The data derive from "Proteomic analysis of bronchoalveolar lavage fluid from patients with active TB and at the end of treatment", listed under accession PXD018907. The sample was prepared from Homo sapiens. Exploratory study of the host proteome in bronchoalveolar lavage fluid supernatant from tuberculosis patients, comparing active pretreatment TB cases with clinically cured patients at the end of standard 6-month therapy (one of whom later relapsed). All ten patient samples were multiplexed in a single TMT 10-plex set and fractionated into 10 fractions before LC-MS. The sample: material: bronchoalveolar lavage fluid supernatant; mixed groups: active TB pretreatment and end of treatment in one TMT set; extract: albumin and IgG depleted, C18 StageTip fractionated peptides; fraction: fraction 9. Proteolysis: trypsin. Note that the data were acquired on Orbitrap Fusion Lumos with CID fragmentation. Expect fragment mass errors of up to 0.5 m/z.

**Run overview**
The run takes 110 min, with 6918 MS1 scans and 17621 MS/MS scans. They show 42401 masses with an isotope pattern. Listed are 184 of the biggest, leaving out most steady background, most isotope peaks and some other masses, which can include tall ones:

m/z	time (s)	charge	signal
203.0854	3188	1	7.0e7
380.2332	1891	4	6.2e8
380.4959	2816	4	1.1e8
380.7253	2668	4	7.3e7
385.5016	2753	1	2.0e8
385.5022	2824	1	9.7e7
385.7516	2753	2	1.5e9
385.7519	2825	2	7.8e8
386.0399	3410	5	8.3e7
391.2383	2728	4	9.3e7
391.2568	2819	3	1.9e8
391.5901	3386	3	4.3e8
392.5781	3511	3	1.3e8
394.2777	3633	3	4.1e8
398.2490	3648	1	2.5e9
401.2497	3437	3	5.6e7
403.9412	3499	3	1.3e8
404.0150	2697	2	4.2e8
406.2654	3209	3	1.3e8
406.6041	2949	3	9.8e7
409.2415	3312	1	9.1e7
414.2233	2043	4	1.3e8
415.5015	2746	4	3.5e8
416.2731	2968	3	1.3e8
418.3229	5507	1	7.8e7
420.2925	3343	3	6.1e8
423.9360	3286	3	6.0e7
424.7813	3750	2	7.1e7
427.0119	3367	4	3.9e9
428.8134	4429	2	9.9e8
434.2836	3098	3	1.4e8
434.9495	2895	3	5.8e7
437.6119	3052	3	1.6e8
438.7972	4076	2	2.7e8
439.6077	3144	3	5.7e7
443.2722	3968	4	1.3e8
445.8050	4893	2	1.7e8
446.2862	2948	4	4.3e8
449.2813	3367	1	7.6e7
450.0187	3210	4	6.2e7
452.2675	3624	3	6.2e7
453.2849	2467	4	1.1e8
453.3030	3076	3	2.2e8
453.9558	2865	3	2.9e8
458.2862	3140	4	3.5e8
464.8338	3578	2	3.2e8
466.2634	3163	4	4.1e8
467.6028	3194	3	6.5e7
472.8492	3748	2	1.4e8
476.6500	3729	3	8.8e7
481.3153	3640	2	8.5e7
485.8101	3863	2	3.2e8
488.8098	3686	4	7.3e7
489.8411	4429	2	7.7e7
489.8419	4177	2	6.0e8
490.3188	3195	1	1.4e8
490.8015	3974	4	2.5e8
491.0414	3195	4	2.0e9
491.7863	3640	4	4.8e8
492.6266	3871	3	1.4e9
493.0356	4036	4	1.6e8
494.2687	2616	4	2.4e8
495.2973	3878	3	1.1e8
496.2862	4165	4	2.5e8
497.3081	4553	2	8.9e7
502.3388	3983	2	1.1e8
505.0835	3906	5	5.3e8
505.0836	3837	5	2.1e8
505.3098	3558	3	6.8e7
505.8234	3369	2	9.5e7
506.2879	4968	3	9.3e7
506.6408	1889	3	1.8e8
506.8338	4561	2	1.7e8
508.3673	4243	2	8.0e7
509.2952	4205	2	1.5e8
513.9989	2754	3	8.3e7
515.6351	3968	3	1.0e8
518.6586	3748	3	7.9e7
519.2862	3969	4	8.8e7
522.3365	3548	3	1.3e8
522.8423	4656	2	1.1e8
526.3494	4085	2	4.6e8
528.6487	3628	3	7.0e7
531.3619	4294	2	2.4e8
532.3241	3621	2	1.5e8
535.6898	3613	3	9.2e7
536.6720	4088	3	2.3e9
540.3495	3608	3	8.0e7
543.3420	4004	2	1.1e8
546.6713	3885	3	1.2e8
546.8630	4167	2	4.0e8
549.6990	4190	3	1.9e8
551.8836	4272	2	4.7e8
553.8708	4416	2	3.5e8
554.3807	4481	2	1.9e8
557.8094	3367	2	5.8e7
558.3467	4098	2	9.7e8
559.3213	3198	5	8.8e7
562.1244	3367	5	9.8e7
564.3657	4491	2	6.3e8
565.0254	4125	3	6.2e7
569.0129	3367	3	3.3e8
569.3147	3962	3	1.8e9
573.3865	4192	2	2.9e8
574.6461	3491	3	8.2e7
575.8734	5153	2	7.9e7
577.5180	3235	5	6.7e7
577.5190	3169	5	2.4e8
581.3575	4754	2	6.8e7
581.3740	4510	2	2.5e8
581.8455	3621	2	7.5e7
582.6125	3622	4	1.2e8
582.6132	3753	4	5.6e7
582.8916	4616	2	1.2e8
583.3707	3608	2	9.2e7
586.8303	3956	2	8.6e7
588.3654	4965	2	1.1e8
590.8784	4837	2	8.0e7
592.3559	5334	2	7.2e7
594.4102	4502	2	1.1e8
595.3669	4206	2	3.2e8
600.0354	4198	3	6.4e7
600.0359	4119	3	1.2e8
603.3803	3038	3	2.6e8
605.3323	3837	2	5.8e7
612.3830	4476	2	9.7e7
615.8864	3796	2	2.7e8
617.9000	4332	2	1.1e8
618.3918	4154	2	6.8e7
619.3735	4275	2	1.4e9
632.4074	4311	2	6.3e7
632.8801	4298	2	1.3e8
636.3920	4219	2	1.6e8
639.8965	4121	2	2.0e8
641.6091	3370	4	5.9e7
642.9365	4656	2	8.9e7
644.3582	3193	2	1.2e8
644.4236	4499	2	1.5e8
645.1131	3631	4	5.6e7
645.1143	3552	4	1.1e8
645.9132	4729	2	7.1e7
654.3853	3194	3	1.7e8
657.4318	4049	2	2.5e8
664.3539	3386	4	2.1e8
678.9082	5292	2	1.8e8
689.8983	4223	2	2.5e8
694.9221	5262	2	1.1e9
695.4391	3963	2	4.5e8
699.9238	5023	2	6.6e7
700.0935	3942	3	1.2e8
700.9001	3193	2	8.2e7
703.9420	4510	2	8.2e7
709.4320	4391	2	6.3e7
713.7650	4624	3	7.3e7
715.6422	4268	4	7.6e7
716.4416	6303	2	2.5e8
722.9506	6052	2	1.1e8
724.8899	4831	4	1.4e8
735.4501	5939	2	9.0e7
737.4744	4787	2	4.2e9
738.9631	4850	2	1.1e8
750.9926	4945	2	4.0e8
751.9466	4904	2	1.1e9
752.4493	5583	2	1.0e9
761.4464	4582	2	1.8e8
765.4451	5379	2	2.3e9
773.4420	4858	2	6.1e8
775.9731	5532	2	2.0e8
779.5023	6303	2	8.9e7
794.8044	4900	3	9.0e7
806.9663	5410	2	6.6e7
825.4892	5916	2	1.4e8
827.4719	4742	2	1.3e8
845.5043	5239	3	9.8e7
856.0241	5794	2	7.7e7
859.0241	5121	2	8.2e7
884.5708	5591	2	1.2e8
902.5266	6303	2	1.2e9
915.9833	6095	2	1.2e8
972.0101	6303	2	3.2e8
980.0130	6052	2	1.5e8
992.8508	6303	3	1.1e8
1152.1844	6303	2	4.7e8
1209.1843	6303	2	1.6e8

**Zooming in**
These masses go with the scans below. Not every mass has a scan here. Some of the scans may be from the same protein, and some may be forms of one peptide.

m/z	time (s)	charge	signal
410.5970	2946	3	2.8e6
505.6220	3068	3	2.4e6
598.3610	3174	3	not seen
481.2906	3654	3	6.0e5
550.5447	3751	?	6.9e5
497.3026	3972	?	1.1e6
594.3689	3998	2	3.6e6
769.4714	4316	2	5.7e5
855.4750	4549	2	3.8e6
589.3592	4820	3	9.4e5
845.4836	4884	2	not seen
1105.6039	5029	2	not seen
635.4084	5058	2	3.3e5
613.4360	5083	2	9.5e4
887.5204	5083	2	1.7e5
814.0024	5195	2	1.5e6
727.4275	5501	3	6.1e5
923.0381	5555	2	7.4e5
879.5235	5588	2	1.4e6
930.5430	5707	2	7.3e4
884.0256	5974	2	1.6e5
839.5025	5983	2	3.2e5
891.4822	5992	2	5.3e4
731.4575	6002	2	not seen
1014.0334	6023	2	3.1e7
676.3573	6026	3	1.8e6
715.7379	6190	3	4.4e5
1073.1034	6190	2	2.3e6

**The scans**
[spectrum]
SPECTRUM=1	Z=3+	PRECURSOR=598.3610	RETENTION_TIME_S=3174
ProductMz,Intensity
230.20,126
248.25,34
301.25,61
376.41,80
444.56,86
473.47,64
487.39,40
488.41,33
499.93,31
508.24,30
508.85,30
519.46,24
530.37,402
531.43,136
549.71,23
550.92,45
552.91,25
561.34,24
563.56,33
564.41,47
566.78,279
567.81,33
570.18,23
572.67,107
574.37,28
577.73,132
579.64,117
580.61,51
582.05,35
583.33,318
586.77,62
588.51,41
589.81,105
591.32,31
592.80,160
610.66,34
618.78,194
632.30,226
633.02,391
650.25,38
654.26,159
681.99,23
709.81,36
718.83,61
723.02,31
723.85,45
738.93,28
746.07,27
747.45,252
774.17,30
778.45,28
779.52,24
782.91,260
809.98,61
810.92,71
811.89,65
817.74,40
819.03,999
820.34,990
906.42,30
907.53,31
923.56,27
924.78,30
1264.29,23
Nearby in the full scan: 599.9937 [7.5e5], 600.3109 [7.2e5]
Ions assigned: [(376.41, "y1 +K[TMT6plex]"), (530.37, "y3 +PG"), (444.56, "y4 2+ +K[TMT6plex]"), (572.67, "y6 2+ +QQ"), (654.26, "y7 2+ +Y"), (301.25, "b1 +[TMT6plex]-A"), (487.39, "b2 +W"), (650.25, "b3 +Y"), (778.45, "b4 +Q"), (906.42, "b5 +Q"), (632.30, "b3-H2O or b6 2+"), (592.80, "precursor-H2O 3+"), (531.43, "y3 iso1")]
Proposed sequence: [TMT6plex]-AWYQQK[TMT6plex]PGK[TMT6plex] (0.99)
From: Immunoglobulin kappa light chain (P0DOX7) (or a close relative)

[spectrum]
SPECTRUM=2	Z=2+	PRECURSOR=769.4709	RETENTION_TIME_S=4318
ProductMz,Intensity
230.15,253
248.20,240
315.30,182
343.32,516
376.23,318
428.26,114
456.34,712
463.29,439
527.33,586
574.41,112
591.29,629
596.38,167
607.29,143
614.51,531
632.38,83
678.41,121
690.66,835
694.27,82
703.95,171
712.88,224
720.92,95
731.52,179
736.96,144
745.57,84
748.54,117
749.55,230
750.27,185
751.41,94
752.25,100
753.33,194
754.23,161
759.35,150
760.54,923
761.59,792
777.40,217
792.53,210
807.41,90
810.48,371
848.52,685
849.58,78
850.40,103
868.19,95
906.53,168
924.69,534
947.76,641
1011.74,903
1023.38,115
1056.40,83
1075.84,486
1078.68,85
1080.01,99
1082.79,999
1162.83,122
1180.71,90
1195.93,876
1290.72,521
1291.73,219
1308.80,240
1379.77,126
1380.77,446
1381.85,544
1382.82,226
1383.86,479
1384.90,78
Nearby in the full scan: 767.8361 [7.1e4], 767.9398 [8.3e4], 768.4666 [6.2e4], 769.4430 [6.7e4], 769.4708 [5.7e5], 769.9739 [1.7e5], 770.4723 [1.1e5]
Ions assigned: [(376.23, "y1 +K[TMT6plex]"), (463.29, "y2 +S"), (591.29, "y3 +Q"), (690.66, "y4 +V"), (761.59, "y5 +A"), (924.69, "y6 +Y"), (1011.74, "y7 +S"), (1082.79, "y8 +A"), (1195.93, "y9 +L"), (343.32, "b1 +[TMT6plex]-L"), (456.34, "b2 +L"), (527.33, "b3 +A"), (614.51, "b4 +S"), (777.40, "b5 +Y"), (848.52, "b6 +A"), (947.76, "b7 +V"), (1075.84, "b8 +Q"), (1162.83, "b9 +S"), (574.41, "y3-NH3"), (906.53, "y6-H2O"), (596.38, "b4-H2O"), (315.30, "a1"), (428.26, "a2"), (749.55, "a5"), (760.54, "precursor-H2O 2+"), (849.58, "b6 iso1")]
Proposed sequence: [TMT6plex]-LLASYAVQSK[TMT6plex] (0.99)
From: Moesin (MSN, P26038)

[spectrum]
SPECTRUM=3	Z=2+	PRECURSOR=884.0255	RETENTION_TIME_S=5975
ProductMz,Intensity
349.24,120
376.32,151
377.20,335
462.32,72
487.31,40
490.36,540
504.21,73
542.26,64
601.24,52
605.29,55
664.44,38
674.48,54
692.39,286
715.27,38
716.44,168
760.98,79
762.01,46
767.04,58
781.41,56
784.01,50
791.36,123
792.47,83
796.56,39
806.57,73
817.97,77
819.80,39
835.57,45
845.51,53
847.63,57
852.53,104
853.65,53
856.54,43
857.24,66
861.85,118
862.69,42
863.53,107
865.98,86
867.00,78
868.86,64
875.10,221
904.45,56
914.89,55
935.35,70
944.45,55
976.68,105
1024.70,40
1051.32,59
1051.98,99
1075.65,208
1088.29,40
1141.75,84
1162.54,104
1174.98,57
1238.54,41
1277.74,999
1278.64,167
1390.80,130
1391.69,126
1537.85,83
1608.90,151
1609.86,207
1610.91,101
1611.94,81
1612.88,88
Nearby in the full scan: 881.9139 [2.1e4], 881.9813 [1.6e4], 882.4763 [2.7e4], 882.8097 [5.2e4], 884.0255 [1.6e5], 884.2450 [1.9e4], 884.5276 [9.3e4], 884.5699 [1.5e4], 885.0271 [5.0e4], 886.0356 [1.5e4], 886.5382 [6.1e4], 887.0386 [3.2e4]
Ions assigned: [(376.32, "y1 +K[TMT6plex]"), (504.21, "y2 +Q"), (605.29, "y3 +T"), (692.39, "y4 +S"), (791.36, "y5 +V"), (904.45, "y6 +L"), (1277.74, "y9 +PEF"), (1390.80, "y10 +L"), (377.20, "b1 +[TMT6plex]-F"), (490.36, "b2 +L"), (716.44, "b4 +PE"), (863.53, "b5 +F"), (976.68, "b6 +L"), (1075.65, "b7 +V"), (1162.54, "b8 +S"), (487.31, "y2-NH3"), (674.48, "y4-H2O"), (845.51, "b5-H2O"), (349.24, "a1"), (462.32, "a2"), (835.57, "a5"), (875.10, "precursor-H2O 2+"), (1278.64, "y9 iso1")]
Proposed sequence: [TMT6plex]-FLPEFLVSTQK[TMT6plex] (0.99)
From: Leukocyte elastase inhibitor (SERPINB1, P30740)

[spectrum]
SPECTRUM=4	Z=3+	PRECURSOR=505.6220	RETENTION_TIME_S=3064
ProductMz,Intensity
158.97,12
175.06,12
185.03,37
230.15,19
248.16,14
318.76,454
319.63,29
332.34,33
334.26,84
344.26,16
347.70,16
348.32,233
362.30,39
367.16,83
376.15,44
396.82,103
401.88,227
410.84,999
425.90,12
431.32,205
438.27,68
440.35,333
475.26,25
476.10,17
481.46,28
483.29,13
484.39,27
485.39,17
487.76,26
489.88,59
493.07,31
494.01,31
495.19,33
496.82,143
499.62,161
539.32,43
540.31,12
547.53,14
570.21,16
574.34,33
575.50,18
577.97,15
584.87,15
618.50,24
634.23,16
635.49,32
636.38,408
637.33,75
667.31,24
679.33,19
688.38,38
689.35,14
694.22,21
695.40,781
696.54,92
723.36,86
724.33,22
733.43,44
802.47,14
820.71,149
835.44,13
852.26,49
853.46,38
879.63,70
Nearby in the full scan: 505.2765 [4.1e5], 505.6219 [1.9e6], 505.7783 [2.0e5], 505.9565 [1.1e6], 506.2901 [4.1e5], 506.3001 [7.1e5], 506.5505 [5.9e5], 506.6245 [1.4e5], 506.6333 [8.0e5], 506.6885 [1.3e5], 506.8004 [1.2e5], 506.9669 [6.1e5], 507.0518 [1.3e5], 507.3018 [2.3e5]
Ions assigned: [(376.15, "y1 +K[TMT6plex]"), (636.38, "y3 +PY"), (318.76, "y3 2+"), (723.36, "y4 +S"), (362.30, "y4 2+"), (410.84, "y5 2+ +P"), (438.27, "b2 +[TMT6plex]-AH"), (695.40, "b4 +AW"), (348.32, "b4 2+"), (396.82, "b5 2+ +P"), (440.35, "b6 2+ +S"), (401.88, "y5-H2O 2+"), (431.32, "b6-H2O 2+"), (499.62, "precursor-H2O 3+"), (637.33, "y3 iso1"), (696.54, "b4 iso1"), (724.33, "y4 iso1")]
Proposed sequence: [TMT6plex]-AHAWPSPYK[TMT6plex] (0.99)
From: Retinoic acid-induced protein 3 (GPRC5A, Q8NFJ5)

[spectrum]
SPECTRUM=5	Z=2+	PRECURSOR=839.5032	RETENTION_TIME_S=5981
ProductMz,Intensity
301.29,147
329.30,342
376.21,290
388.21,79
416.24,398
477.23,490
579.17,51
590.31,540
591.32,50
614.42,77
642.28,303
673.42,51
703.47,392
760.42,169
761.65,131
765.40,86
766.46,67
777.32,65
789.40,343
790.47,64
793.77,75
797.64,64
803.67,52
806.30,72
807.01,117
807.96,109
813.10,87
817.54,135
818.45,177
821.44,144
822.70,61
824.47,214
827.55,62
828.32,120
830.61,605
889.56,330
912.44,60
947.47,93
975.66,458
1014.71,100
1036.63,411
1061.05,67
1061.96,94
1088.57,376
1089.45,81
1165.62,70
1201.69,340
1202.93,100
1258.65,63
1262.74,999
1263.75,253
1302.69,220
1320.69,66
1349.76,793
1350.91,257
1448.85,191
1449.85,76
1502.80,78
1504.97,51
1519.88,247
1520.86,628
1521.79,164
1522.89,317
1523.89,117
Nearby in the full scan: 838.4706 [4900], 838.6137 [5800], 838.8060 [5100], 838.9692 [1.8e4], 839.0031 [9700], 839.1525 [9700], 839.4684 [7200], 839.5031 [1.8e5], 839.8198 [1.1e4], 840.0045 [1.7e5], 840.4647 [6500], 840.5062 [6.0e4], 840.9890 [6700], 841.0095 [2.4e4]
Ions assigned: [(376.21, "y1 +K[TMT6plex]"), (477.23, "y2 +T"), (590.31, "y3 +L"), (703.47, "y4 +L"), (889.56, "y5 +W"), (1036.63, "y6 +F"), (1165.62, "y7 +E"), (1262.74, "y8 +P"), (1349.76, "y9 +S"), (329.30, "b1 +[TMT6plex]-V"), (416.24, "b2 +S"), (642.28, "b4 +PE"), (789.40, "b5 +F"), (1088.57, "b7 +WL"), (1201.69, "b8 +L"), (1302.69, "b9 +T"), (301.29, "a1"), (388.21, "a2"), (614.42, "a4"), (947.47, "a6"), (830.61, "precursor-H2O 2+"), (591.32, "y3 iso1"), (790.47, "b5 iso1"), (1089.45, "b7 iso1"), (1263.75, "y8 iso1"), (1350.91, "y9 iso1")]
Proposed sequence: [TMT6plex]-VSPEFWLLTK[TMT6plex] (0.99)
From: Retinoic acid-induced protein 3 (GPRC5A, Q8NFJ5)

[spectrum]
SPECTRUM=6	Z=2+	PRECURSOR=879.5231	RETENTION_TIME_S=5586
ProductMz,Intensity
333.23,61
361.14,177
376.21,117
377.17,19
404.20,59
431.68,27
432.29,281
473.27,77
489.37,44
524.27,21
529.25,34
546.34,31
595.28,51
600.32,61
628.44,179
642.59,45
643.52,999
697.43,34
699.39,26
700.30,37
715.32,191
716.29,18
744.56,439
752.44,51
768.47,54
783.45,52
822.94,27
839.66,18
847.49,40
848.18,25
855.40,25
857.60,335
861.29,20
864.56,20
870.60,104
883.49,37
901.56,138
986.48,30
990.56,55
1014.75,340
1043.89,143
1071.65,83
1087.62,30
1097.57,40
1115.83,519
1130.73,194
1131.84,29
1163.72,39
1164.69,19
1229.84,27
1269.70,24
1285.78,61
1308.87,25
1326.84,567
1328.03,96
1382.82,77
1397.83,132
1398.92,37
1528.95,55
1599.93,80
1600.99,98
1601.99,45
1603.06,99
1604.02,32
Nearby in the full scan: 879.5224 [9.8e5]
Ions assigned: [(376.21, "y1 +K[TMT6plex]"), (489.37, "y2 +L"), (546.34, "y3 +G"), (643.52, "y4 +P"), (744.56, "y5 +T"), (857.60, "y6 +I"), (1043.89, "y7 +W"), (1130.73, "y8 +S"), (1229.84, "y9 +V"), (1326.84, "y10 +P"), (1397.83, "y11 +A"), (699.39, "y11 2+"), (361.14, "b1 +[TMT6plex]-M"), (432.29, "b2 +A"), (529.25, "b3 +P"), (628.44, "b4 +V"), (715.32, "b5 +S"), (901.56, "b6 +W"), (1014.75, "b7 +I"), (1115.83, "b8 +T"), (1269.70, "b10 +PG"), (1382.82, "b11 +L"), (839.66, "y6-H2O"), (1308.87, "y10-H2O"), (697.43, "b5-H2O"), (883.49, "b6-H2O"), (1097.57, "b8-H2O"), (333.23, "a1"), (600.32, "a4"), (1087.62, "a8"), (870.60, "precursor-H2O 2+"), (377.17, "y1 iso1"), (716.29, "b5 iso1"), (1131.84, "y8 iso1"), (1328.03, "y10 iso1"), (1398.92, "y11 iso1")]
Proposed sequence: [TMT6plex]-MAPVSWITPGLK[TMT6plex] (0.99)
From: Alpha-1B-glycoprotein (A1BG, P04217)

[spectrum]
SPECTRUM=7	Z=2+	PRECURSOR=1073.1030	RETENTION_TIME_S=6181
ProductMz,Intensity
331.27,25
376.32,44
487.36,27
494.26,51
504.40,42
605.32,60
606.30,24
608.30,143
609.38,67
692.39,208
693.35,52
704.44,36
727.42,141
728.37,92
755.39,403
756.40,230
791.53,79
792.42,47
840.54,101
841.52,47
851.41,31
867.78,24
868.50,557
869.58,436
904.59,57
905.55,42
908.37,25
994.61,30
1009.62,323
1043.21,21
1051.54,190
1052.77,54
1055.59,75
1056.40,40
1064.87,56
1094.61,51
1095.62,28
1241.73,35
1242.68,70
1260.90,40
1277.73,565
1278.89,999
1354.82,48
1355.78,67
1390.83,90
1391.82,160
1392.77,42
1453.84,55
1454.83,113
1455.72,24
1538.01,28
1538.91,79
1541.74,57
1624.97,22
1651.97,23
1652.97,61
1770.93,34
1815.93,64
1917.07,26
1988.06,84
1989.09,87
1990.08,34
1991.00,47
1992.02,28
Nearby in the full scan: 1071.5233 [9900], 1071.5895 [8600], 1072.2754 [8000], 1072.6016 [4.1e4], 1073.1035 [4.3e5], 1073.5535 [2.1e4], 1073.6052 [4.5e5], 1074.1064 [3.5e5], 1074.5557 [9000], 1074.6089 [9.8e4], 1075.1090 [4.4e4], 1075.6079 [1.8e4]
Relative to scan 3, this peptide measures about 378.15 Da heavier. Shared peaks include scan 3's y1, y2, y3, y4, y5, y6, y9 and y10. Moved by the same mass: scan 3's b1 to 755.39 (b4 here), b2 to 868.50 (b5 here), b4 to 1094.61 (b7 here), b5 to 1241.73 (b8 here), b6 to 1354.82 (b9 here).
Ions assigned: [(376.32, "y1 +K[TMT6plex]"), (504.40, "y2 +Q"), (605.32, "y3 +T"), (692.39, "y4 +S"), (791.53, "y5 +V"), (904.59, "y6 +L"), (1051.54, "y7 +F"), (1277.73, "y9 +PE"), (1390.83, "y10 +L"), (1538.01, "y11 +F"), (1651.97, "y12 +N"), (331.27, "b1 +[TMT6plex]-T"), (494.26, "b2 +Y"), (608.30, "b3 +N"), (755.39, "b4 +F"), (868.50, "b5 +L"), (1094.61, "b7 +PE"), (1241.73, "b8 +F"), (1354.82, "b9 +L"), (1453.84, "b10 +V"), (487.36, "y2-NH3"), (851.41, "b5-NH3"), (1624.97, "b12-NH3"), (727.42, "a4"), (840.54, "a5"), (606.30, "y3 iso1"), (609.38, "b3 iso1"), (693.35, "y4 iso1"), (756.40, "b4 iso1"), (792.42, "y5 iso1"), (905.55, "y6 iso1"), (1095.62, "b7 iso1")]
Proposed sequence: [TMT6plex]-TYNFLPEFLVSTQK[TMT6plex] (0.99)
From: Leukocyte elastase inhibitor (SERPINB1, P30740)

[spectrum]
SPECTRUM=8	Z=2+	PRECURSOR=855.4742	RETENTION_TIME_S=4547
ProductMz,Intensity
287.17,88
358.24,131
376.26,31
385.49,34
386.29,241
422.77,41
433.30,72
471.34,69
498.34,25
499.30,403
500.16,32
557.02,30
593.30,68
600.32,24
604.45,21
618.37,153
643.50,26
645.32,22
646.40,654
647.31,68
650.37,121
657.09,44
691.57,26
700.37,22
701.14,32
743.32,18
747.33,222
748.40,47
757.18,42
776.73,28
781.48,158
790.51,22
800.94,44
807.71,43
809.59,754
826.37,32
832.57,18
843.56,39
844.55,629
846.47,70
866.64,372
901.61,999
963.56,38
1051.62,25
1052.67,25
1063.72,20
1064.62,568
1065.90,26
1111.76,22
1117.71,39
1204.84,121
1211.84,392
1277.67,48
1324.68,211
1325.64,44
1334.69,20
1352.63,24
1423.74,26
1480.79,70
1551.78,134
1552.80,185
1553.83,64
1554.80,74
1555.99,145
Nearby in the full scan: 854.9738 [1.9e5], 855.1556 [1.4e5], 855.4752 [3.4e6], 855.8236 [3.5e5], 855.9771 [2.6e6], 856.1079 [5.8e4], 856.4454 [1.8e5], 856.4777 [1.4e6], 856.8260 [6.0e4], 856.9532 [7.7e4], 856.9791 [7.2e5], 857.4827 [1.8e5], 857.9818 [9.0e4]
Ions assigned: [(376.26, "y1 +K[TMT6plex]"), (433.30, "y2 +G"), (593.30, "y3 +C[Carbamidomethyl]"), (650.37, "y4 +G"), (747.33, "y5 +P"), (844.55, "y6 +P"), (422.77, "y6 2+"), (901.61, "y7 +G"), (1064.62, "y8 +Y"), (1211.84, "y9 +F"), (1324.68, "y10 +L"), (1423.74, "y11 +V"), (287.17, "b1 +[TMT6plex]-G"), (386.29, "b2 +V"), (499.30, "b3 +L"), (646.40, "b4 +F"), (809.59, "b5 +Y"), (866.64, "b6 +G"), (963.56, "b7 +P"), (1117.71, "b9 +PG"), (1277.67, "b10 +C[Carbamidomethyl]"), (1334.69, "b11 +G"), (471.34, "a3"), (618.37, "a4"), (781.48, "a5"), (358.24, "a2 or y1-H2O"), (846.47, "precursor-H2O 2+"), (500.16, "b3 iso1"), (647.31, "b4 iso1"), (748.40, "y5 iso1"), (1325.64, "y10 iso1")]
Proposed sequence: [TMT6plex]-GVLFYGPPGC[Carbamidomethyl]GK[TMT6plex] (0.99)
From: Transitional endoplasmic reticulum ATPase (VCP, P55072)

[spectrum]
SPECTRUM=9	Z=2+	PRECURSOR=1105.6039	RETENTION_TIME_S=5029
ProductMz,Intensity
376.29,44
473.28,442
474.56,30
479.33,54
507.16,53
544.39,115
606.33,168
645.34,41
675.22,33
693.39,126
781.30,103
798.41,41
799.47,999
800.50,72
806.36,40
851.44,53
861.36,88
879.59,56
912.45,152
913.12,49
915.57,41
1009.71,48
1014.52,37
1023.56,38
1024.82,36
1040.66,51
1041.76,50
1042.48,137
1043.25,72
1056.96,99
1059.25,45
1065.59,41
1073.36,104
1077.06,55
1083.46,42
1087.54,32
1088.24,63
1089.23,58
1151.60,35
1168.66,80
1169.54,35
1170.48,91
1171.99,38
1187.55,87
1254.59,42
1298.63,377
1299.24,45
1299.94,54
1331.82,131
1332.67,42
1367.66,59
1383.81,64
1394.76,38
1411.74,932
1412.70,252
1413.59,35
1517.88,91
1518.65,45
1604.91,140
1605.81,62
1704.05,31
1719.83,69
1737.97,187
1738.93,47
Ions assigned: [(376.29, "y1 +K[TMT6plex]"), (473.28, "y2 +P"), (544.39, "y3 +A"), (645.34, "y4 +T"), (799.47, "y6 +PG"), (912.45, "y7 +L"), (1040.66, "y8 +Q"), (1168.66, "y9 +Q"), (1331.82, "y10 +Y"), (1517.88, "y11 +W"), (1604.91, "y12 +S"), (1704.05, "y13 +V"), (507.16, "b2 +[TMT6plex]-NY"), (606.33, "b3 +V"), (693.39, "b4 +S"), (879.59, "b5 +W"), (1042.48, "b6 +Y"), (1170.48, "b7 +Q"), (1298.63, "b8 +Q"), (1411.74, "b9 +L"), (1737.97, "b13"), (1023.56, "y8-NH3"), (1151.60, "y9-NH3"), (675.22, "b4-H2O"), (861.36, "b5-H2O"), (1394.76, "b9-NH3"), (1719.83, "b13-H2O"), (479.33, "a2"), (851.44, "a5"), (1014.52, "a6"), (1383.81, "a9"), (800.50, "y6 iso1"), (1169.54, "y9 iso1"), (1332.67, "y10 iso1"), (1412.70, "b9 iso1"), (1605.81, "y12 iso1"), (1738.93, "b13 iso1")]
Proposed sequence: [TMT6plex]-NYVSWYQQLPGTAPK[TMT6plex] (0.99)
From: Immunoglobulin lambda variable 1-51 (IGLV1-51, P01701)

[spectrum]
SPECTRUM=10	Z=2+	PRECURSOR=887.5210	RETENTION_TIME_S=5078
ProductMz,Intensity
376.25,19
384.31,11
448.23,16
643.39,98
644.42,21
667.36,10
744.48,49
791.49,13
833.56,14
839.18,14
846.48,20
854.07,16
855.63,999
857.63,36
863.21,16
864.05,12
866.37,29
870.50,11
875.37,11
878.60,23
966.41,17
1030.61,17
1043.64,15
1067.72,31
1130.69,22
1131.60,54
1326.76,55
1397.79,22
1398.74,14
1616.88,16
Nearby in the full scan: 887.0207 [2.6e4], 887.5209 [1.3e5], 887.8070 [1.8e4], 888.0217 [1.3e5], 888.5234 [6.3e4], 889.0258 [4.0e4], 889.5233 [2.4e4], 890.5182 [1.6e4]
Relative to scan 6, the neutral mass is about 16.00 Da heavier. Recurring here: that scan's y1, y4, y5, y6, y8, y10 and y11. Shifted by that mass: that scan's b2 to 448.23, b7 to 1030.61, b8 to 1131.60.
Ions assigned: [(376.25, "y1 +K[TMT6plex]"), (643.39, "y4 +PGL"), (744.48, "y5 +T"), (857.63, "y6 +I"), (1130.69, "y8 +SW"), (1326.76, "y10 +PV"), (1397.79, "y11 +A"), (448.23, "b2 +[TMT6plex]-M[Oxidation]A"), (1030.61, "b7"), (1131.60, "b8 +T"), (878.60, "precursor-H2O 2+")]
Proposed sequence: [TMT6plex]-M[Oxidation]APVSWITPGLK[TMT6plex] (0.99)
From: Alpha-1B-glycoprotein (A1BG, P04217)

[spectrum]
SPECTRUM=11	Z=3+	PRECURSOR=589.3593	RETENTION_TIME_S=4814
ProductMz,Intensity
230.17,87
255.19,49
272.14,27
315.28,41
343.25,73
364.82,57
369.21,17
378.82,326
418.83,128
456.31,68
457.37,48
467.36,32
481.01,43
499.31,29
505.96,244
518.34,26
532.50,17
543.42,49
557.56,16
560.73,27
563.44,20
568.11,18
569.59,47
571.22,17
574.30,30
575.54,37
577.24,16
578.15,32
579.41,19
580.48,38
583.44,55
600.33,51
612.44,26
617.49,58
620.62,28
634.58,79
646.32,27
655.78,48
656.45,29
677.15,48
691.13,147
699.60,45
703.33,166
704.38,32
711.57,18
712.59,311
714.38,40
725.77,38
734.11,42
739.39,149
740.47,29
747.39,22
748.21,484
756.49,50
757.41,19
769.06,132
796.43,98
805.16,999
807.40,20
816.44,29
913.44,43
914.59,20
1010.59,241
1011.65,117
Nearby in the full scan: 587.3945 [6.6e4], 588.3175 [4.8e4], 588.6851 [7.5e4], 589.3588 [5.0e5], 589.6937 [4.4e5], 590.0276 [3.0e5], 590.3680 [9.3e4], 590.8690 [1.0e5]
Ions assigned: [(272.14, "y2 +PR"), (499.31, "y4 +LN"), (646.32, "y5 +F"), (703.33, "y6 +G"), (816.44, "y7 +L"), (913.44, "y8 +P"), (1010.59, "y9 +P"), (505.96, "y9 2+"), (612.44, "y11 2+ +GR"), (655.78, "y12 2+ +S"), (712.59, "y13 2+ +L"), (343.25, "b1 +[TMT6plex]-I"), (456.31, "b2 +L"), (543.42, "b3 +S"), (600.33, "b4 +G"), (756.49, "b5 +R"), (378.82, "b5 2+"), (634.58, "b10 2+"), (691.13, "b11 2+ +L"), (748.21, "b12 2+ +N"), (796.43, "b13 2+ +P"), (255.19, "y2-NH3"), (315.28, "a1"), (704.38, "y6 iso1"), (757.41, "b5 iso1"), (914.59, "y8 iso1"), (1011.65, "y9 iso1")]
Proposed sequence: [TMT6plex]-ILSGRPPLGFLNPR (0.99)
From: Tripeptidyl-peptidase 1 (TPP1, O14773)

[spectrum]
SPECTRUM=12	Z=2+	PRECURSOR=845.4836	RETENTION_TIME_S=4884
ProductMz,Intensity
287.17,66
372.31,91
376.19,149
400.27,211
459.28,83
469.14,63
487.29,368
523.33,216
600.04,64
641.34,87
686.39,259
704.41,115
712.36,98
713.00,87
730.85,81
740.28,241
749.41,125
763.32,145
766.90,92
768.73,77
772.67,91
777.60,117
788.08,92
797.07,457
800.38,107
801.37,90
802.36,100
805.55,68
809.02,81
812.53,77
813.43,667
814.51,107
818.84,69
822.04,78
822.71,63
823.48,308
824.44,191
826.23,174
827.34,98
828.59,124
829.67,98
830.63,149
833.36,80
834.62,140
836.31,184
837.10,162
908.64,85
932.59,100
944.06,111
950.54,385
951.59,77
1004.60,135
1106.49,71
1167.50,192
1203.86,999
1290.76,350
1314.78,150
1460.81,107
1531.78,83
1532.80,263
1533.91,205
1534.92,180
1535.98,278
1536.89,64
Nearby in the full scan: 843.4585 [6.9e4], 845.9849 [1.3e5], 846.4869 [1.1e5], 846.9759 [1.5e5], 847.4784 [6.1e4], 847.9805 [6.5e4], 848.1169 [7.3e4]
Ions assigned: [(376.19, "y1 +K[TMT6plex]"), (523.33, "y2 +F"), (686.39, "y3 +Y"), (950.54, "y5 +TY"), (1106.49, "y7 +GV"), (1203.86, "y8 +P"), (1290.76, "y9 +S"), (287.17, "b1 +[TMT6plex]-G"), (400.27, "b2 +L"), (487.29, "b3 +S"), (641.34, "b5 +PG"), (740.28, "b6 +V"), (1004.60, "b8 +TY"), (1167.50, "b9 +Y"), (1314.78, "b10 +F"), (932.59, "y5-H2O"), (469.14, "b3-H2O"), (823.48, "b7-H2O"), (372.31, "a2"), (459.28, "a3"), (836.31, "precursor-H2O 2+"), (824.44, "b7-H2O iso1"), (951.59, "y5 iso1")]
Proposed sequence: [TMT6plex]-GLSPGVTYYFK[TMT6plex] (0.99)
From: Fibronectin (FN1, P02751)

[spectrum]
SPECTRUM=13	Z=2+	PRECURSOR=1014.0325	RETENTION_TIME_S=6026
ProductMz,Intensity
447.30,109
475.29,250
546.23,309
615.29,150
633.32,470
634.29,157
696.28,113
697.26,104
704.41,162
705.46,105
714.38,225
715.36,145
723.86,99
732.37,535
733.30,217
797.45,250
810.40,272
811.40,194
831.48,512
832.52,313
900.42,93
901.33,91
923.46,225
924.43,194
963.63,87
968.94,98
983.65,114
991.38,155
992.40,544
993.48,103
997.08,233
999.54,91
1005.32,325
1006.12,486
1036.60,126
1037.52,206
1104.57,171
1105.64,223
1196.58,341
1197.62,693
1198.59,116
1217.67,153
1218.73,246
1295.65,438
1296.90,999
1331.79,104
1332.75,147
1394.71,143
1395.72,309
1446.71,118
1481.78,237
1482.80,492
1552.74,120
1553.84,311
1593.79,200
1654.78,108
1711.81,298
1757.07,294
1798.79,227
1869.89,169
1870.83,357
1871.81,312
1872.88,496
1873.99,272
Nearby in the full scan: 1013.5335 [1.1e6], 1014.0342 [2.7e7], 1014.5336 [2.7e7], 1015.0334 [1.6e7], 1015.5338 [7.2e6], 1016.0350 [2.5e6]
Ions assigned: [(696.28, "y5"), (810.40, "y6 +N"), (923.46, "y7 +L"), (1036.60, "y8 +L"), (1196.58, "y9 +C[Carbamidomethyl]"), (1295.65, "y10 +V"), (1394.71, "y11 +V"), (1481.78, "y12 +S"), (1552.74, "y13 +A"), (475.29, "b3 +[TMT6plex]-SGT"), (546.23, "b4 +A"), (633.32, "b5 +S"), (732.37, "b6 +V"), (831.48, "b7 +V"), (991.38, "b8 +C[Carbamidomethyl]"), (1104.57, "b9 +L"), (1217.67, "b10 +L"), (1331.79, "b11 +N"), (615.29, "b5-H2O"), (714.38, "b6-H2O"), (447.30, "a3"), (704.41, "a6"), (1005.32, "precursor-H2O 2+"), (634.29, "b5 iso1"), (733.30, "b6 iso1"), (832.52, "b7 iso1")]
Proposed sequence: [TMT6plex]-SGTASVVC[Carbamidomethyl]LLNNFYPR (0.99)
From: Immunoglobulin kappa constant (IGKC, P01834) (or a close relative)

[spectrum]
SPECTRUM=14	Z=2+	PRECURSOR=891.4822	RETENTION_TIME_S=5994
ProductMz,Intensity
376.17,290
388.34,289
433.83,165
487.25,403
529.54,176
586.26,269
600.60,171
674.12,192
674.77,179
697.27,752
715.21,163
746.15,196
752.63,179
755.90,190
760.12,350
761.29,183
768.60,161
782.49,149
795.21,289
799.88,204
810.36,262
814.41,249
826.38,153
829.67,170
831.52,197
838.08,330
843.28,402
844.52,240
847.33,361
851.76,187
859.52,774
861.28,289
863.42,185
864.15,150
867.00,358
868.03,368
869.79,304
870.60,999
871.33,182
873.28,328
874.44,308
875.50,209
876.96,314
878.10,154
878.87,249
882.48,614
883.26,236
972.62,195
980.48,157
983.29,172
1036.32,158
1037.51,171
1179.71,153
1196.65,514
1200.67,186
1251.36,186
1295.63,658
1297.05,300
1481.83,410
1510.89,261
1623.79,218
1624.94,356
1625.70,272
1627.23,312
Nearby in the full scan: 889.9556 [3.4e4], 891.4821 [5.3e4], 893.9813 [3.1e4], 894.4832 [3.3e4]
Relative to scan 13, this peptide measures about 245.10 Da lighter. The peaks in common include that scan's y6, y9, y10 and y12. Shifted by that mass: scan 13's b5 to 388.34 (b2 here), b6 to 487.25 (b3 here), b9 to 859.52 (b6 here), b10 to 972.62 (b7 here).
Ions assigned: [(810.36, "y6"), (1196.65, "y9 +C[Carbamidomethyl]LL"), (1295.63, "y10 +V"), (1481.83, "y12 +SV"), (388.34, "b2 +[TMT6plex]-AS"), (487.25, "b3 +V"), (859.52, "b6 +VC[Carbamidomethyl]L"), (972.62, "b7 +L"), (1200.67, "b9 +NN"), (1510.89, "b11 +FY"), (831.52, "a6"), (882.48, "precursor-H2O 2+")]
Proposed sequence: [TMT6plex]-ASVVC[Carbamidomethyl]LLNNFYPR (0.99)
From: Immunoglobulin kappa constant (IGKC, P01834) (or a close relative)

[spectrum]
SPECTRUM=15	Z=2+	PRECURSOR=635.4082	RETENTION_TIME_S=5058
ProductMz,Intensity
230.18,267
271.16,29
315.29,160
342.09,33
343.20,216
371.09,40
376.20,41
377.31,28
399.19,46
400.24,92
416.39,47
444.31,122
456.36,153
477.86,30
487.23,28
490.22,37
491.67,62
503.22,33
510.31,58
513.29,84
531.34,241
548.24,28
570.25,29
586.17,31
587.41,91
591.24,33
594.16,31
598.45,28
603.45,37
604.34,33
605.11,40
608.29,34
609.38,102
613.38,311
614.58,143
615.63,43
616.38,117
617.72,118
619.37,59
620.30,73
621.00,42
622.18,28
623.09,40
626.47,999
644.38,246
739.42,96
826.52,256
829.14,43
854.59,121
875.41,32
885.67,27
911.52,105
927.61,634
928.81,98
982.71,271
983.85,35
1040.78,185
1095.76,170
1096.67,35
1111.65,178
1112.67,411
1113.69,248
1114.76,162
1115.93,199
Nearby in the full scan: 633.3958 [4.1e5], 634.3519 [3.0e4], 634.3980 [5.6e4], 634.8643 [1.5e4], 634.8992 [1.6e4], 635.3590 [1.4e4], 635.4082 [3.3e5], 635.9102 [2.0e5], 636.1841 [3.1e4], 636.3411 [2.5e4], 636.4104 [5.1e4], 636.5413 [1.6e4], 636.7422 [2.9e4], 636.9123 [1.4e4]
Ions assigned: [(739.42, "y7"), (826.52, "y8 +S"), (927.61, "y9 +T"), (343.20, "b1 +[TMT6plex]-L"), (444.31, "b2 +T"), (531.34, "b3 +S"), (644.38, "b4 +L"), (854.59, "b6 +PL"), (911.52, "b7 +G"), (982.71, "b8 +A"), (1095.76, "b9 +L"), (271.16, "y2-NH3"), (399.19, "y4-NH3"), (609.38, "y6-NH3"), (513.29, "b3-H2O"), (315.29, "a1"), (616.38, "a4"), (928.81, "y9 iso1"), (983.85, "b8 iso1"), (1096.67, "b9 iso1")]
Proposed sequence: [TMT6plex]-LTSLPLGALR (0.99)
From: Platelet glycoprotein Ib alpha chain (GP1BA, P07359)

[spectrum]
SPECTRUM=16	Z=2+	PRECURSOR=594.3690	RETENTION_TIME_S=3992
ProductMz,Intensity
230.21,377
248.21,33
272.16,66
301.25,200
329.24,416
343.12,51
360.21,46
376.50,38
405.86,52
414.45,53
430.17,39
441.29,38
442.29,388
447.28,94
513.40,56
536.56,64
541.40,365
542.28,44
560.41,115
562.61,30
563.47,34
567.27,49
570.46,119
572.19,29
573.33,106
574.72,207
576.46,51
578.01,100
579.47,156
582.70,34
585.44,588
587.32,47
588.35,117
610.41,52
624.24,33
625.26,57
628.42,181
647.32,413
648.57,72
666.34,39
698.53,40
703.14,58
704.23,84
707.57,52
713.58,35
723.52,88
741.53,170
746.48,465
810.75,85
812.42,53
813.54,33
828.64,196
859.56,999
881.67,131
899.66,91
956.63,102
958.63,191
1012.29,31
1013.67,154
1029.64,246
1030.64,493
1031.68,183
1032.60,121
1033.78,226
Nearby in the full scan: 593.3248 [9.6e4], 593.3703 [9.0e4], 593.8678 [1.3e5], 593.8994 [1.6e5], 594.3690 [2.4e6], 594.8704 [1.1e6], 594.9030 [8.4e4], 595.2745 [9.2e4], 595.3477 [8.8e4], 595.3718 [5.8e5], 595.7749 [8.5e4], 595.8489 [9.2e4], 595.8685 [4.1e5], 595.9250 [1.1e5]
Ions assigned: [(360.21, "y4"), (447.28, "y5 +S"), (560.41, "y6 +L"), (647.32, "y7 +S"), (746.48, "y8 +V"), (859.56, "y9 +L"), (329.24, "b1 +[TMT6plex]-V"), (442.29, "b2 +L"), (541.40, "b3 +V"), (628.42, "b4 +S"), (741.53, "b5 +L"), (828.64, "b6 +S"), (899.66, "b7 +A"), (956.63, "b8 +G"), (1013.67, "b9 +G"), (272.16, "y3-NH3"), (343.12, "y4-NH3"), (610.41, "b4-H2O"), (723.52, "b5-H2O"), (881.67, "b7-H2O"), (301.25, "a1"), (414.45, "a2"), (513.40, "a3"), (713.58, "a5"), (585.44, "precursor-H2O 2+")]
Proposed sequence: [TMT6plex]-VLVSLSAGGR (0.99)
From: Annexin A4 (ANXA4, P09525)

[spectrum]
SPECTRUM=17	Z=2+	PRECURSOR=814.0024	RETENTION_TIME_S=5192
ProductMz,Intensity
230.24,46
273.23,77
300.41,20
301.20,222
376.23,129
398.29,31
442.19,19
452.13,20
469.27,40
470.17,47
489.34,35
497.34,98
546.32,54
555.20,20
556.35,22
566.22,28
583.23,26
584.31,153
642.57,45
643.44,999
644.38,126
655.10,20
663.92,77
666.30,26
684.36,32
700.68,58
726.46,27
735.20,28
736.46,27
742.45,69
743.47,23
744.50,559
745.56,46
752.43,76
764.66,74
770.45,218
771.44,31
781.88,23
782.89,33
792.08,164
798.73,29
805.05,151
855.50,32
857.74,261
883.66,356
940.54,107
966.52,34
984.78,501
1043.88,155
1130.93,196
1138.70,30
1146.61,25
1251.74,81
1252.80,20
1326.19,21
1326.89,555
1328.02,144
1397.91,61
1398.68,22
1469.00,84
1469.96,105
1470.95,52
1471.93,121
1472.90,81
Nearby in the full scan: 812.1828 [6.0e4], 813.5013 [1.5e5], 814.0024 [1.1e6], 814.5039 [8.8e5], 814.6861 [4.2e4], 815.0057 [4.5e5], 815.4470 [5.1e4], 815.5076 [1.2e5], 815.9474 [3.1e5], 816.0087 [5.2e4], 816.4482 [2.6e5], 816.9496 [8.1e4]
Relative to scan 6, this peptide measures about 131.04 Da lighter. Shared peaks include that scan's y2, y3, y4, y5, y6, y7, y8 and y10. Moved by the same mass: that scan's b2 to 301.20 (b1 here), b3 to 398.29 (b2 here), b4 to 497.34 (b3 here), b5 to 584.31 (b4 here), b6 to 770.45 (b5 here).
Ions assigned: [(376.23, "y1 +K[TMT6plex]"), (489.34, "y2 +L"), (546.32, "y3 +G"), (643.44, "y4 +P"), (744.50, "y5 +T"), (857.74, "y6 +I"), (1043.88, "y7 +W"), (1130.93, "y8 +S"), (1326.89, "y10 +PV"), (663.92, "y10 2+"), (301.20, "b1 +[TMT6plex]-A"), (398.29, "b2 +P"), (497.34, "b3 +V"), (584.31, "b4 +S"), (770.45, "b5 +W"), (883.66, "b6 +I"), (984.78, "b7 +T"), (1138.70, "b9 +PG"), (1251.74, "b10 +L"), (726.46, "y5-H2O"), (752.43, "b5-H2O"), (966.52, "b7-H2O"), (273.23, "a1"), (469.27, "a3"), (556.35, "a4"), (742.45, "a5"), (855.50, "a6"), (805.05, "precursor-H2O 2+"), (644.38, "y4 iso1"), (745.56, "y5 iso1"), (771.44, "b5 iso1"), (1252.80, "b10 iso1"), (1328.02, "y10 iso1")]
Proposed sequence: [TMT6plex]-APVSWITPGLK[TMT6plex] (0.99)
From: Alpha-1B-glycoprotein (A1BG, P04217)

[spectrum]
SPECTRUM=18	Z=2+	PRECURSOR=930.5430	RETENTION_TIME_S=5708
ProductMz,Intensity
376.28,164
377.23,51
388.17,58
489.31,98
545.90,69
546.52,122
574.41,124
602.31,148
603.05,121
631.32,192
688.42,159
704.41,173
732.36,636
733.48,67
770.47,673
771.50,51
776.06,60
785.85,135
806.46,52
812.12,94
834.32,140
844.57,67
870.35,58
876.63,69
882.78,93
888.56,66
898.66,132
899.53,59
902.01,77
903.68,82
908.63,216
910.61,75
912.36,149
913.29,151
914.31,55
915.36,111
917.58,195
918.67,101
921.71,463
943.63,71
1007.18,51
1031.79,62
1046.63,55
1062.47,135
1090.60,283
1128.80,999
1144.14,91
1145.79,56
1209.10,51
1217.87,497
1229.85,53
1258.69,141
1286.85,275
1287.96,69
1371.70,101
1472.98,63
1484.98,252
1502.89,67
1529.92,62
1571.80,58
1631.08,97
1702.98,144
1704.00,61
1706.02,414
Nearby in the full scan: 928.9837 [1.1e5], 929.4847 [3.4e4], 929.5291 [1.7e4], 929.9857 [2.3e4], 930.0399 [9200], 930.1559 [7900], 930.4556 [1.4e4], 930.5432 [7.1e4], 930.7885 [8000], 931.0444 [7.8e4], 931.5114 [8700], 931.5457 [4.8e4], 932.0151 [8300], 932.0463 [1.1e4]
Ions assigned: [(376.28, "y1 +K[TMT6plex]"), (489.31, "y2 +L"), (602.31, "y3 +L"), (770.47, "y5 +PA"), (917.58, "y6 +F"), (1031.79, "y7 +N"), (1128.80, "y8 +P"), (1229.85, "y9 +T"), (1286.85, "y10 +G"), (1472.98, "y11 +W"), (1529.92, "y12 +G"), (388.17, "b2 +[TMT6plex]-TG"), (574.41, "b3 +W"), (631.32, "b4 +G"), (732.36, "b5 +T"), (943.63, "b7 +PN"), (1090.60, "b8 +F"), (1258.69, "b10 +PA"), (1371.70, "b11 +L"), (1484.98, "b12 +L"), (546.52, "a3"), (704.41, "a5"), (921.71, "precursor-H2O 2+"), (377.23, "y1 iso1"), (733.48, "b5 iso1"), (771.50, "y5 iso1"), (918.67, "y6 iso1"), (1287.96, "y10 iso1")]
Proposed sequence: [TMT6plex]-TGWGTPNFPALLK[TMT6plex] (0.99)
From: Tripeptidyl-peptidase 1 (TPP1, O14773)

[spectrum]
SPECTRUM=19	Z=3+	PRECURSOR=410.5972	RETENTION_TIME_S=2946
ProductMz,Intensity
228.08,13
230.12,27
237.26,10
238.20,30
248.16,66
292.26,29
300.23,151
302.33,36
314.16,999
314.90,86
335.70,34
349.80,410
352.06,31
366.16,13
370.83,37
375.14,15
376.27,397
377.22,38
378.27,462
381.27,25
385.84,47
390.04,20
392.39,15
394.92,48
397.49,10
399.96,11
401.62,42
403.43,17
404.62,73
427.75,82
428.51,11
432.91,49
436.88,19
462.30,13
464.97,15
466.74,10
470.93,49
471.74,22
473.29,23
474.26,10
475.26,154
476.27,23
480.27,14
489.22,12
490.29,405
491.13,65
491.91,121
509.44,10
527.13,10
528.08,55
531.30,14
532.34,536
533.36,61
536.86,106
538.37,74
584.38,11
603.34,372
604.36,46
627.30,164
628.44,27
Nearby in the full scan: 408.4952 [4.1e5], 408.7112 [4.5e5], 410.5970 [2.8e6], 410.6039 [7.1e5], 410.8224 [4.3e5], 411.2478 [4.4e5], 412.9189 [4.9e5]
Ions assigned: [(376.27, "y1 +K[TMT6plex]"), (475.26, "y2 +V"), (532.34, "y3 +G"), (603.34, "y4 +A"), (302.33, "y4 2+"), (370.83, "y5 2+ +H"), (490.29, "b2 +[TMT6plex]-FI"), (627.30, "b3 +H"), (314.16, "b3 2+"), (349.80, "b4 2+ +A"), (378.27, "b5 2+ +G"), (427.75, "b6 2+ or y6 2+"), (476.27, "y2 iso1"), (491.13, "b2 iso1"), (533.36, "y3 iso1"), (604.36, "y4 iso1"), (628.44, "b3 iso1")]
Proposed sequence: [TMT6plex]-FIHAGVK[TMT6plex] (0.99)
From: Serine/threonine-protein phosphatase CPPED1 (CPPED1, Q9BRF8)

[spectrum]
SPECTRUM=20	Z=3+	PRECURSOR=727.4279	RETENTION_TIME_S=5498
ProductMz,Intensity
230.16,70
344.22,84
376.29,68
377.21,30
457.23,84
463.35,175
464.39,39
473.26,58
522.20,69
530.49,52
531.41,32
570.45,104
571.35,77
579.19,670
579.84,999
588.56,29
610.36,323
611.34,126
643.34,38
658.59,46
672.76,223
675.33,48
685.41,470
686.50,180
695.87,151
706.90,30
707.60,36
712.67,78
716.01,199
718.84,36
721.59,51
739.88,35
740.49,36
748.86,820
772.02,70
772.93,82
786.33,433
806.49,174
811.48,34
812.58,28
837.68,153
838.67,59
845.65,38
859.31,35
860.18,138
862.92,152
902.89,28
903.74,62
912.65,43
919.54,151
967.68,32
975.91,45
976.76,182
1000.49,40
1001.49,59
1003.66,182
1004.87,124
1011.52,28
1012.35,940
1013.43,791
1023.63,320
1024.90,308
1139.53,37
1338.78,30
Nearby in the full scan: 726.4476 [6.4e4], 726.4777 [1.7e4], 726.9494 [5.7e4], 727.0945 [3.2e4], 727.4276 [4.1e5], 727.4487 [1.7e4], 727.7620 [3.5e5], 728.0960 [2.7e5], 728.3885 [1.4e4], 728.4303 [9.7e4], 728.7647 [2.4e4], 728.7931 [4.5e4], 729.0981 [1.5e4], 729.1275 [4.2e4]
Ions assigned: [(376.29, "y1 +K[TMT6plex]"), (463.35, "y2 +S"), (610.36, "y3 +F"), (837.68, "y5 +NI"), (1023.63, "y6 +W"), (748.86, "y8 2+ +K[TMT6plex]D"), (862.92, "y10 2+ +LD"), (344.22, "b1 +[TMT6plex]-N"), (457.23, "b2 +L"), (570.45, "b3 +L"), (685.41, "b4 +D"), (579.84, "b6 2+ +K[TMT6plex]D"), (672.76, "b7 2+ +W"), (786.33, "b9 2+ +NI"), (464.39, "y2 iso1"), (611.34, "y3 iso1"), (686.50, "b4 iso1"), (838.67, "y5 iso1")]
Proposed sequence: [TMT6plex]-NLLDK[TMT6plex]DWNIFSK[TMT6plex] (0.99)
From: Macrophage colony-stimulating factor 1 (CSF1, P09603)

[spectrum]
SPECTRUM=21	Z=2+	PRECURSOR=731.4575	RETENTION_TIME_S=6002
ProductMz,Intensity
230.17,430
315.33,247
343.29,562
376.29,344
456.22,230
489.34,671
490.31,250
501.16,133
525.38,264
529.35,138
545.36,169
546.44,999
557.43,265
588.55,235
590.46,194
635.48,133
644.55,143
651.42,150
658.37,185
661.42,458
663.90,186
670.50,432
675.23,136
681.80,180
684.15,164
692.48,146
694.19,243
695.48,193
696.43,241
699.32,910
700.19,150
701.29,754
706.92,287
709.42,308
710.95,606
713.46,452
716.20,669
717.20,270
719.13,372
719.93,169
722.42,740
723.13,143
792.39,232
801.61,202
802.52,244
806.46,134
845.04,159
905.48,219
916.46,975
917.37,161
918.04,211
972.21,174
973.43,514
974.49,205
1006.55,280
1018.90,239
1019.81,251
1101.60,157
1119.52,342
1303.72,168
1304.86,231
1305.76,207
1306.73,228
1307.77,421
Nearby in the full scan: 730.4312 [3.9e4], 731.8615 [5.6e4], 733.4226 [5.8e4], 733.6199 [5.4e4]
Ions assigned: [(376.29, "y1 +K[TMT6plex]"), (489.34, "y2 +L"), (546.44, "y3 +G"), (661.42, "y4 +D"), (792.39, "y5 +M"), (905.48, "y6 +L"), (1006.55, "y7 +T"), (1119.52, "y8 +L"), (343.29, "b1 +[TMT6plex]-L"), (456.22, "b2 +L"), (557.43, "b3 +T"), (670.50, "b4 +L"), (801.61, "b5 +M"), (916.46, "b6 +D"), (973.43, "b7 +G"), (315.33, "a1"), (529.35, "a3 or y3-NH3"), (722.42, "precursor-H2O 2+"), (490.31, "y2 iso1"), (917.37, "b6 iso1"), (974.49, "b7 iso1")]
Proposed sequence: [TMT6plex]-LLTLMDGLK[TMT6plex] (0.99)
From: Transitional endoplasmic reticulum ATPase (VCP, P55072)

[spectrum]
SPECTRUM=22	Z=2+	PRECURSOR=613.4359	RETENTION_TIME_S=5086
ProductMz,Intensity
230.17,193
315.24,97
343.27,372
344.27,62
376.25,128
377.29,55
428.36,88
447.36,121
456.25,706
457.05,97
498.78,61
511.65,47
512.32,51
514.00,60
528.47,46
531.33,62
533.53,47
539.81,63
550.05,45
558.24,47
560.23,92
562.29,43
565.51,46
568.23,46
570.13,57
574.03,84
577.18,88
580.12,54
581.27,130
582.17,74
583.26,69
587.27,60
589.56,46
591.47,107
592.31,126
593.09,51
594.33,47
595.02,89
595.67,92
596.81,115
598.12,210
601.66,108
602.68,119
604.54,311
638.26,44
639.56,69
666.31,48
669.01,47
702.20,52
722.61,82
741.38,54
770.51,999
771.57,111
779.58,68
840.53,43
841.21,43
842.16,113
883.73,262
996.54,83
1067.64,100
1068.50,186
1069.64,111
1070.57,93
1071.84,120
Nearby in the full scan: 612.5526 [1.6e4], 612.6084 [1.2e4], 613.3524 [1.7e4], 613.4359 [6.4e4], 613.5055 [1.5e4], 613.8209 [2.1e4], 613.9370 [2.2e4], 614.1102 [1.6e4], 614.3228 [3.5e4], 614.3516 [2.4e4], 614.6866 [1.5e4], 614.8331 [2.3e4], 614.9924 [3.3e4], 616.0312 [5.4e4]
Ions assigned: [(376.25, "y1 +K[TMT6plex]"), (447.36, "y2 +A"), (560.23, "y3 +I"), (770.51, "y5 +PI"), (883.73, "y6 +I"), (343.27, "b1 +[TMT6plex]-I"), (456.25, "b2 +I"), (666.31, "b4 +PI"), (779.58, "b5 +I"), (315.24, "a1"), (428.36, "a2"), (604.54, "precursor-H2O 2+"), (771.57, "y5 iso1")]
Proposed sequence: [TMT6plex]-IIPIIAK[TMT6plex] (0.45) / [TMT6plex]-IIPLIAK[TMT6plex] (0.45)
From: Septin-6 (SEPTIN6, Q14141) (or a close relative)

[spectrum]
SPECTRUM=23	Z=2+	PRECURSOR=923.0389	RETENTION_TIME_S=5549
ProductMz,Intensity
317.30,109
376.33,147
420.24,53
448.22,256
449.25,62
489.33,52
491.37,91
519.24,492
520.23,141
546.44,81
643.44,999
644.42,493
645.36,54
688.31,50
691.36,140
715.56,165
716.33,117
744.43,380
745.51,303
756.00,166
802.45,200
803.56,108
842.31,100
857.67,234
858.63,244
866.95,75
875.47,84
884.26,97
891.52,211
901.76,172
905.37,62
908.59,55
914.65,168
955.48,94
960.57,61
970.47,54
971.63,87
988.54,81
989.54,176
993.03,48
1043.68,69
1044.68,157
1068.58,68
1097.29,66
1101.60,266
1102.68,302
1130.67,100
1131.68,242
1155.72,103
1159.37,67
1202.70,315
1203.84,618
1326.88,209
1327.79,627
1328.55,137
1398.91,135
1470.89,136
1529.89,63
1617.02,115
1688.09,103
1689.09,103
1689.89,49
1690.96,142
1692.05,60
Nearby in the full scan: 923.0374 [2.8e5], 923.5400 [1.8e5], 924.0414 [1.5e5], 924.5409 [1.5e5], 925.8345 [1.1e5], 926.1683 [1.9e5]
Relative to scan 6, this peptide measures about 87.03 Da heavier. The peaks in common include that scan's y2, y3, y4, y5, y6, y7, y8 and y10. Shifted by that mass: scan 6's b1 to 448.22 (b2 here), b2 to 519.24 (b3 here), b4 to 715.56 (b5 here), b5 to 802.45 (b6 here), b6 to 988.54 (b7 here).
Ions assigned: [(376.33, "y1 +K[TMT6plex]"), (489.33, "y2 +L"), (546.44, "y3 +G"), (643.44, "y4 +P"), (744.43, "y5 +T"), (857.67, "y6 +I"), (1043.68, "y7 +W"), (1130.67, "y8 +S"), (1326.88, "y10 +PV"), (317.30, "b1 +[TMT6plex]-S"), (448.22, "b2 +M"), (519.24, "b3 +A"), (715.56, "b5 +PV"), (802.45, "b6 +S"), (988.54, "b7 +W"), (1101.60, "b8 +I"), (1202.70, "b9 +T"), (756.00, "y12-H2O 2+"), (970.47, "b7-H2O"), (420.24, "a2"), (491.37, "a3"), (960.57, "a7"), (449.25, "b2 iso1"), (520.23, "b3 iso1"), (644.42, "y4 iso1"), (803.56, "b6 iso1")]
Proposed sequence: [TMT6plex]-SMAPVSWITPGLK[TMT6plex] (0.99)
From: Alpha-1B-glycoprotein (A1BG, P04217)

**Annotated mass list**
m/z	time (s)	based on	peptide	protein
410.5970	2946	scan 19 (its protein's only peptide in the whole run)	[TMT6plex]-FIHAGVK[TMT6plex]	CPPED1 (rests on one peptide)
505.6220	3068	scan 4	[TMT6plex]-AHAWPSPYK[TMT6plex]	GPRC5A
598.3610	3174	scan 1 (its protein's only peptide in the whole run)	[TMT6plex]-AWYQQK[TMT6plex]PGK[TMT6plex]	Immunoglobulin kappa light chain (P0DOX7) (or a close relative) (rests on one peptide)
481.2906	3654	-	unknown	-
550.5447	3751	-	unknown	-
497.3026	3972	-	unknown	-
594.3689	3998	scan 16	[TMT6plex]-VLVSLSAGGR	ANXA4
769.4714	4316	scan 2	[TMT6plex]-LLASYAVQSK[TMT6plex]	MSN
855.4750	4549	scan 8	[TMT6plex]-GVLFYGPPGC[Carbamidomethyl]GK[TMT6plex]	VCP
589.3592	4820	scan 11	[TMT6plex]-ILSGRPPLGFLNPR	TPP1
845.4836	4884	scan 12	[TMT6plex]-GLSPGVTYYFK[TMT6plex]	FN1
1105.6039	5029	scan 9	[TMT6plex]-NYVSWYQQLPGTAPK[TMT6plex]	IGLV1-51
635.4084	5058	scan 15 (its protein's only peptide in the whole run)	[TMT6plex]-LTSLPLGALR	GP1BA (rests on one peptide)
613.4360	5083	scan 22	[TMT6plex]-IIPIIAK[TMT6plex] (I or L uncertain)	SEPTIN6 (or a close relative)
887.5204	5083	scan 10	[TMT6plex]-M[Oxidation]APVSWITPGLK[TMT6plex]	A1BG
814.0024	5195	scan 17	[TMT6plex]-APVSWITPGLK[TMT6plex]	A1BG
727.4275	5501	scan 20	[TMT6plex]-NLLDK[TMT6plex]DWNIFSK[TMT6plex]	CSF1
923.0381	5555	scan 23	[TMT6plex]-SMAPVSWITPGLK[TMT6plex]	A1BG
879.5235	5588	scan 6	[TMT6plex]-MAPVSWITPGLK[TMT6plex]	A1BG
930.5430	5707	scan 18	[TMT6plex]-TGWGTPNFPALLK[TMT6plex]	TPP1
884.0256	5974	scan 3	[TMT6plex]-FLPEFLVSTQK[TMT6plex]	SERPINB1
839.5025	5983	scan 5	[TMT6plex]-VSPEFWLLTK[TMT6plex]	GPRC5A
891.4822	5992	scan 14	[TMT6plex]-ASVVC[Carbamidomethyl]LLNNFYPR	IGKC (or a close relative)
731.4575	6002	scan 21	[TMT6plex]-LLTLMDGLK[TMT6plex]	VCP
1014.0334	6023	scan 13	[TMT6plex]-SGTASVVC[Carbamidomethyl]LLNNFYPR	IGKC (or a close relative)
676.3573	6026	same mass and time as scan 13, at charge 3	[TMT6plex]-SGTASVVC[Carbamidomethyl]LLNNFYPR	IGKC (or a close relative)
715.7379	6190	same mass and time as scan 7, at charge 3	[TMT6plex]-TYNFLPEFLVSTQK[TMT6plex]	SERPINB1
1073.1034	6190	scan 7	[TMT6plex]-TYNFLPEFLVSTQK[TMT6plex]	SERPINB1

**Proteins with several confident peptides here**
- Scans 3 and 7: 2 peptides of Leukocyte elastase inhibitor (SERPINB1, P30740). These scans cover residues 97-110 of its 379 residues.
- Scans 4 and 5: 2 peptides of Retinoic acid-induced protein 3 (GPRC5A, Q8NFJ5). These scans cover residues 261-270 and 340-348 of its 357 residues.
- Scans 6, 10, 17 and 23: 3 peptides of Alpha-1B-glycoprotein (A1BG, P04217). These scans cover residues 122-134 of its 495 residues.
- Scans 8 and 21: 2 peptides of Transitional endoplasmic reticulum ATPase (VCP, P55072). These scans cover residues 328-336 and 513-524 of its 806 residues.
- Scans 11 and 18: 2 peptides of Tripeptidyl-peptidase 1 (TPP1, O14773). These scans cover residues 493-506 and 546-558 of its 563 residues.
- Scans 13 and 14: 2 peptides of Immunoglobulin kappa constant (IGKC, P01834). These scans cover residues 20-35 of its 107 residues. Each could also come from a close relative.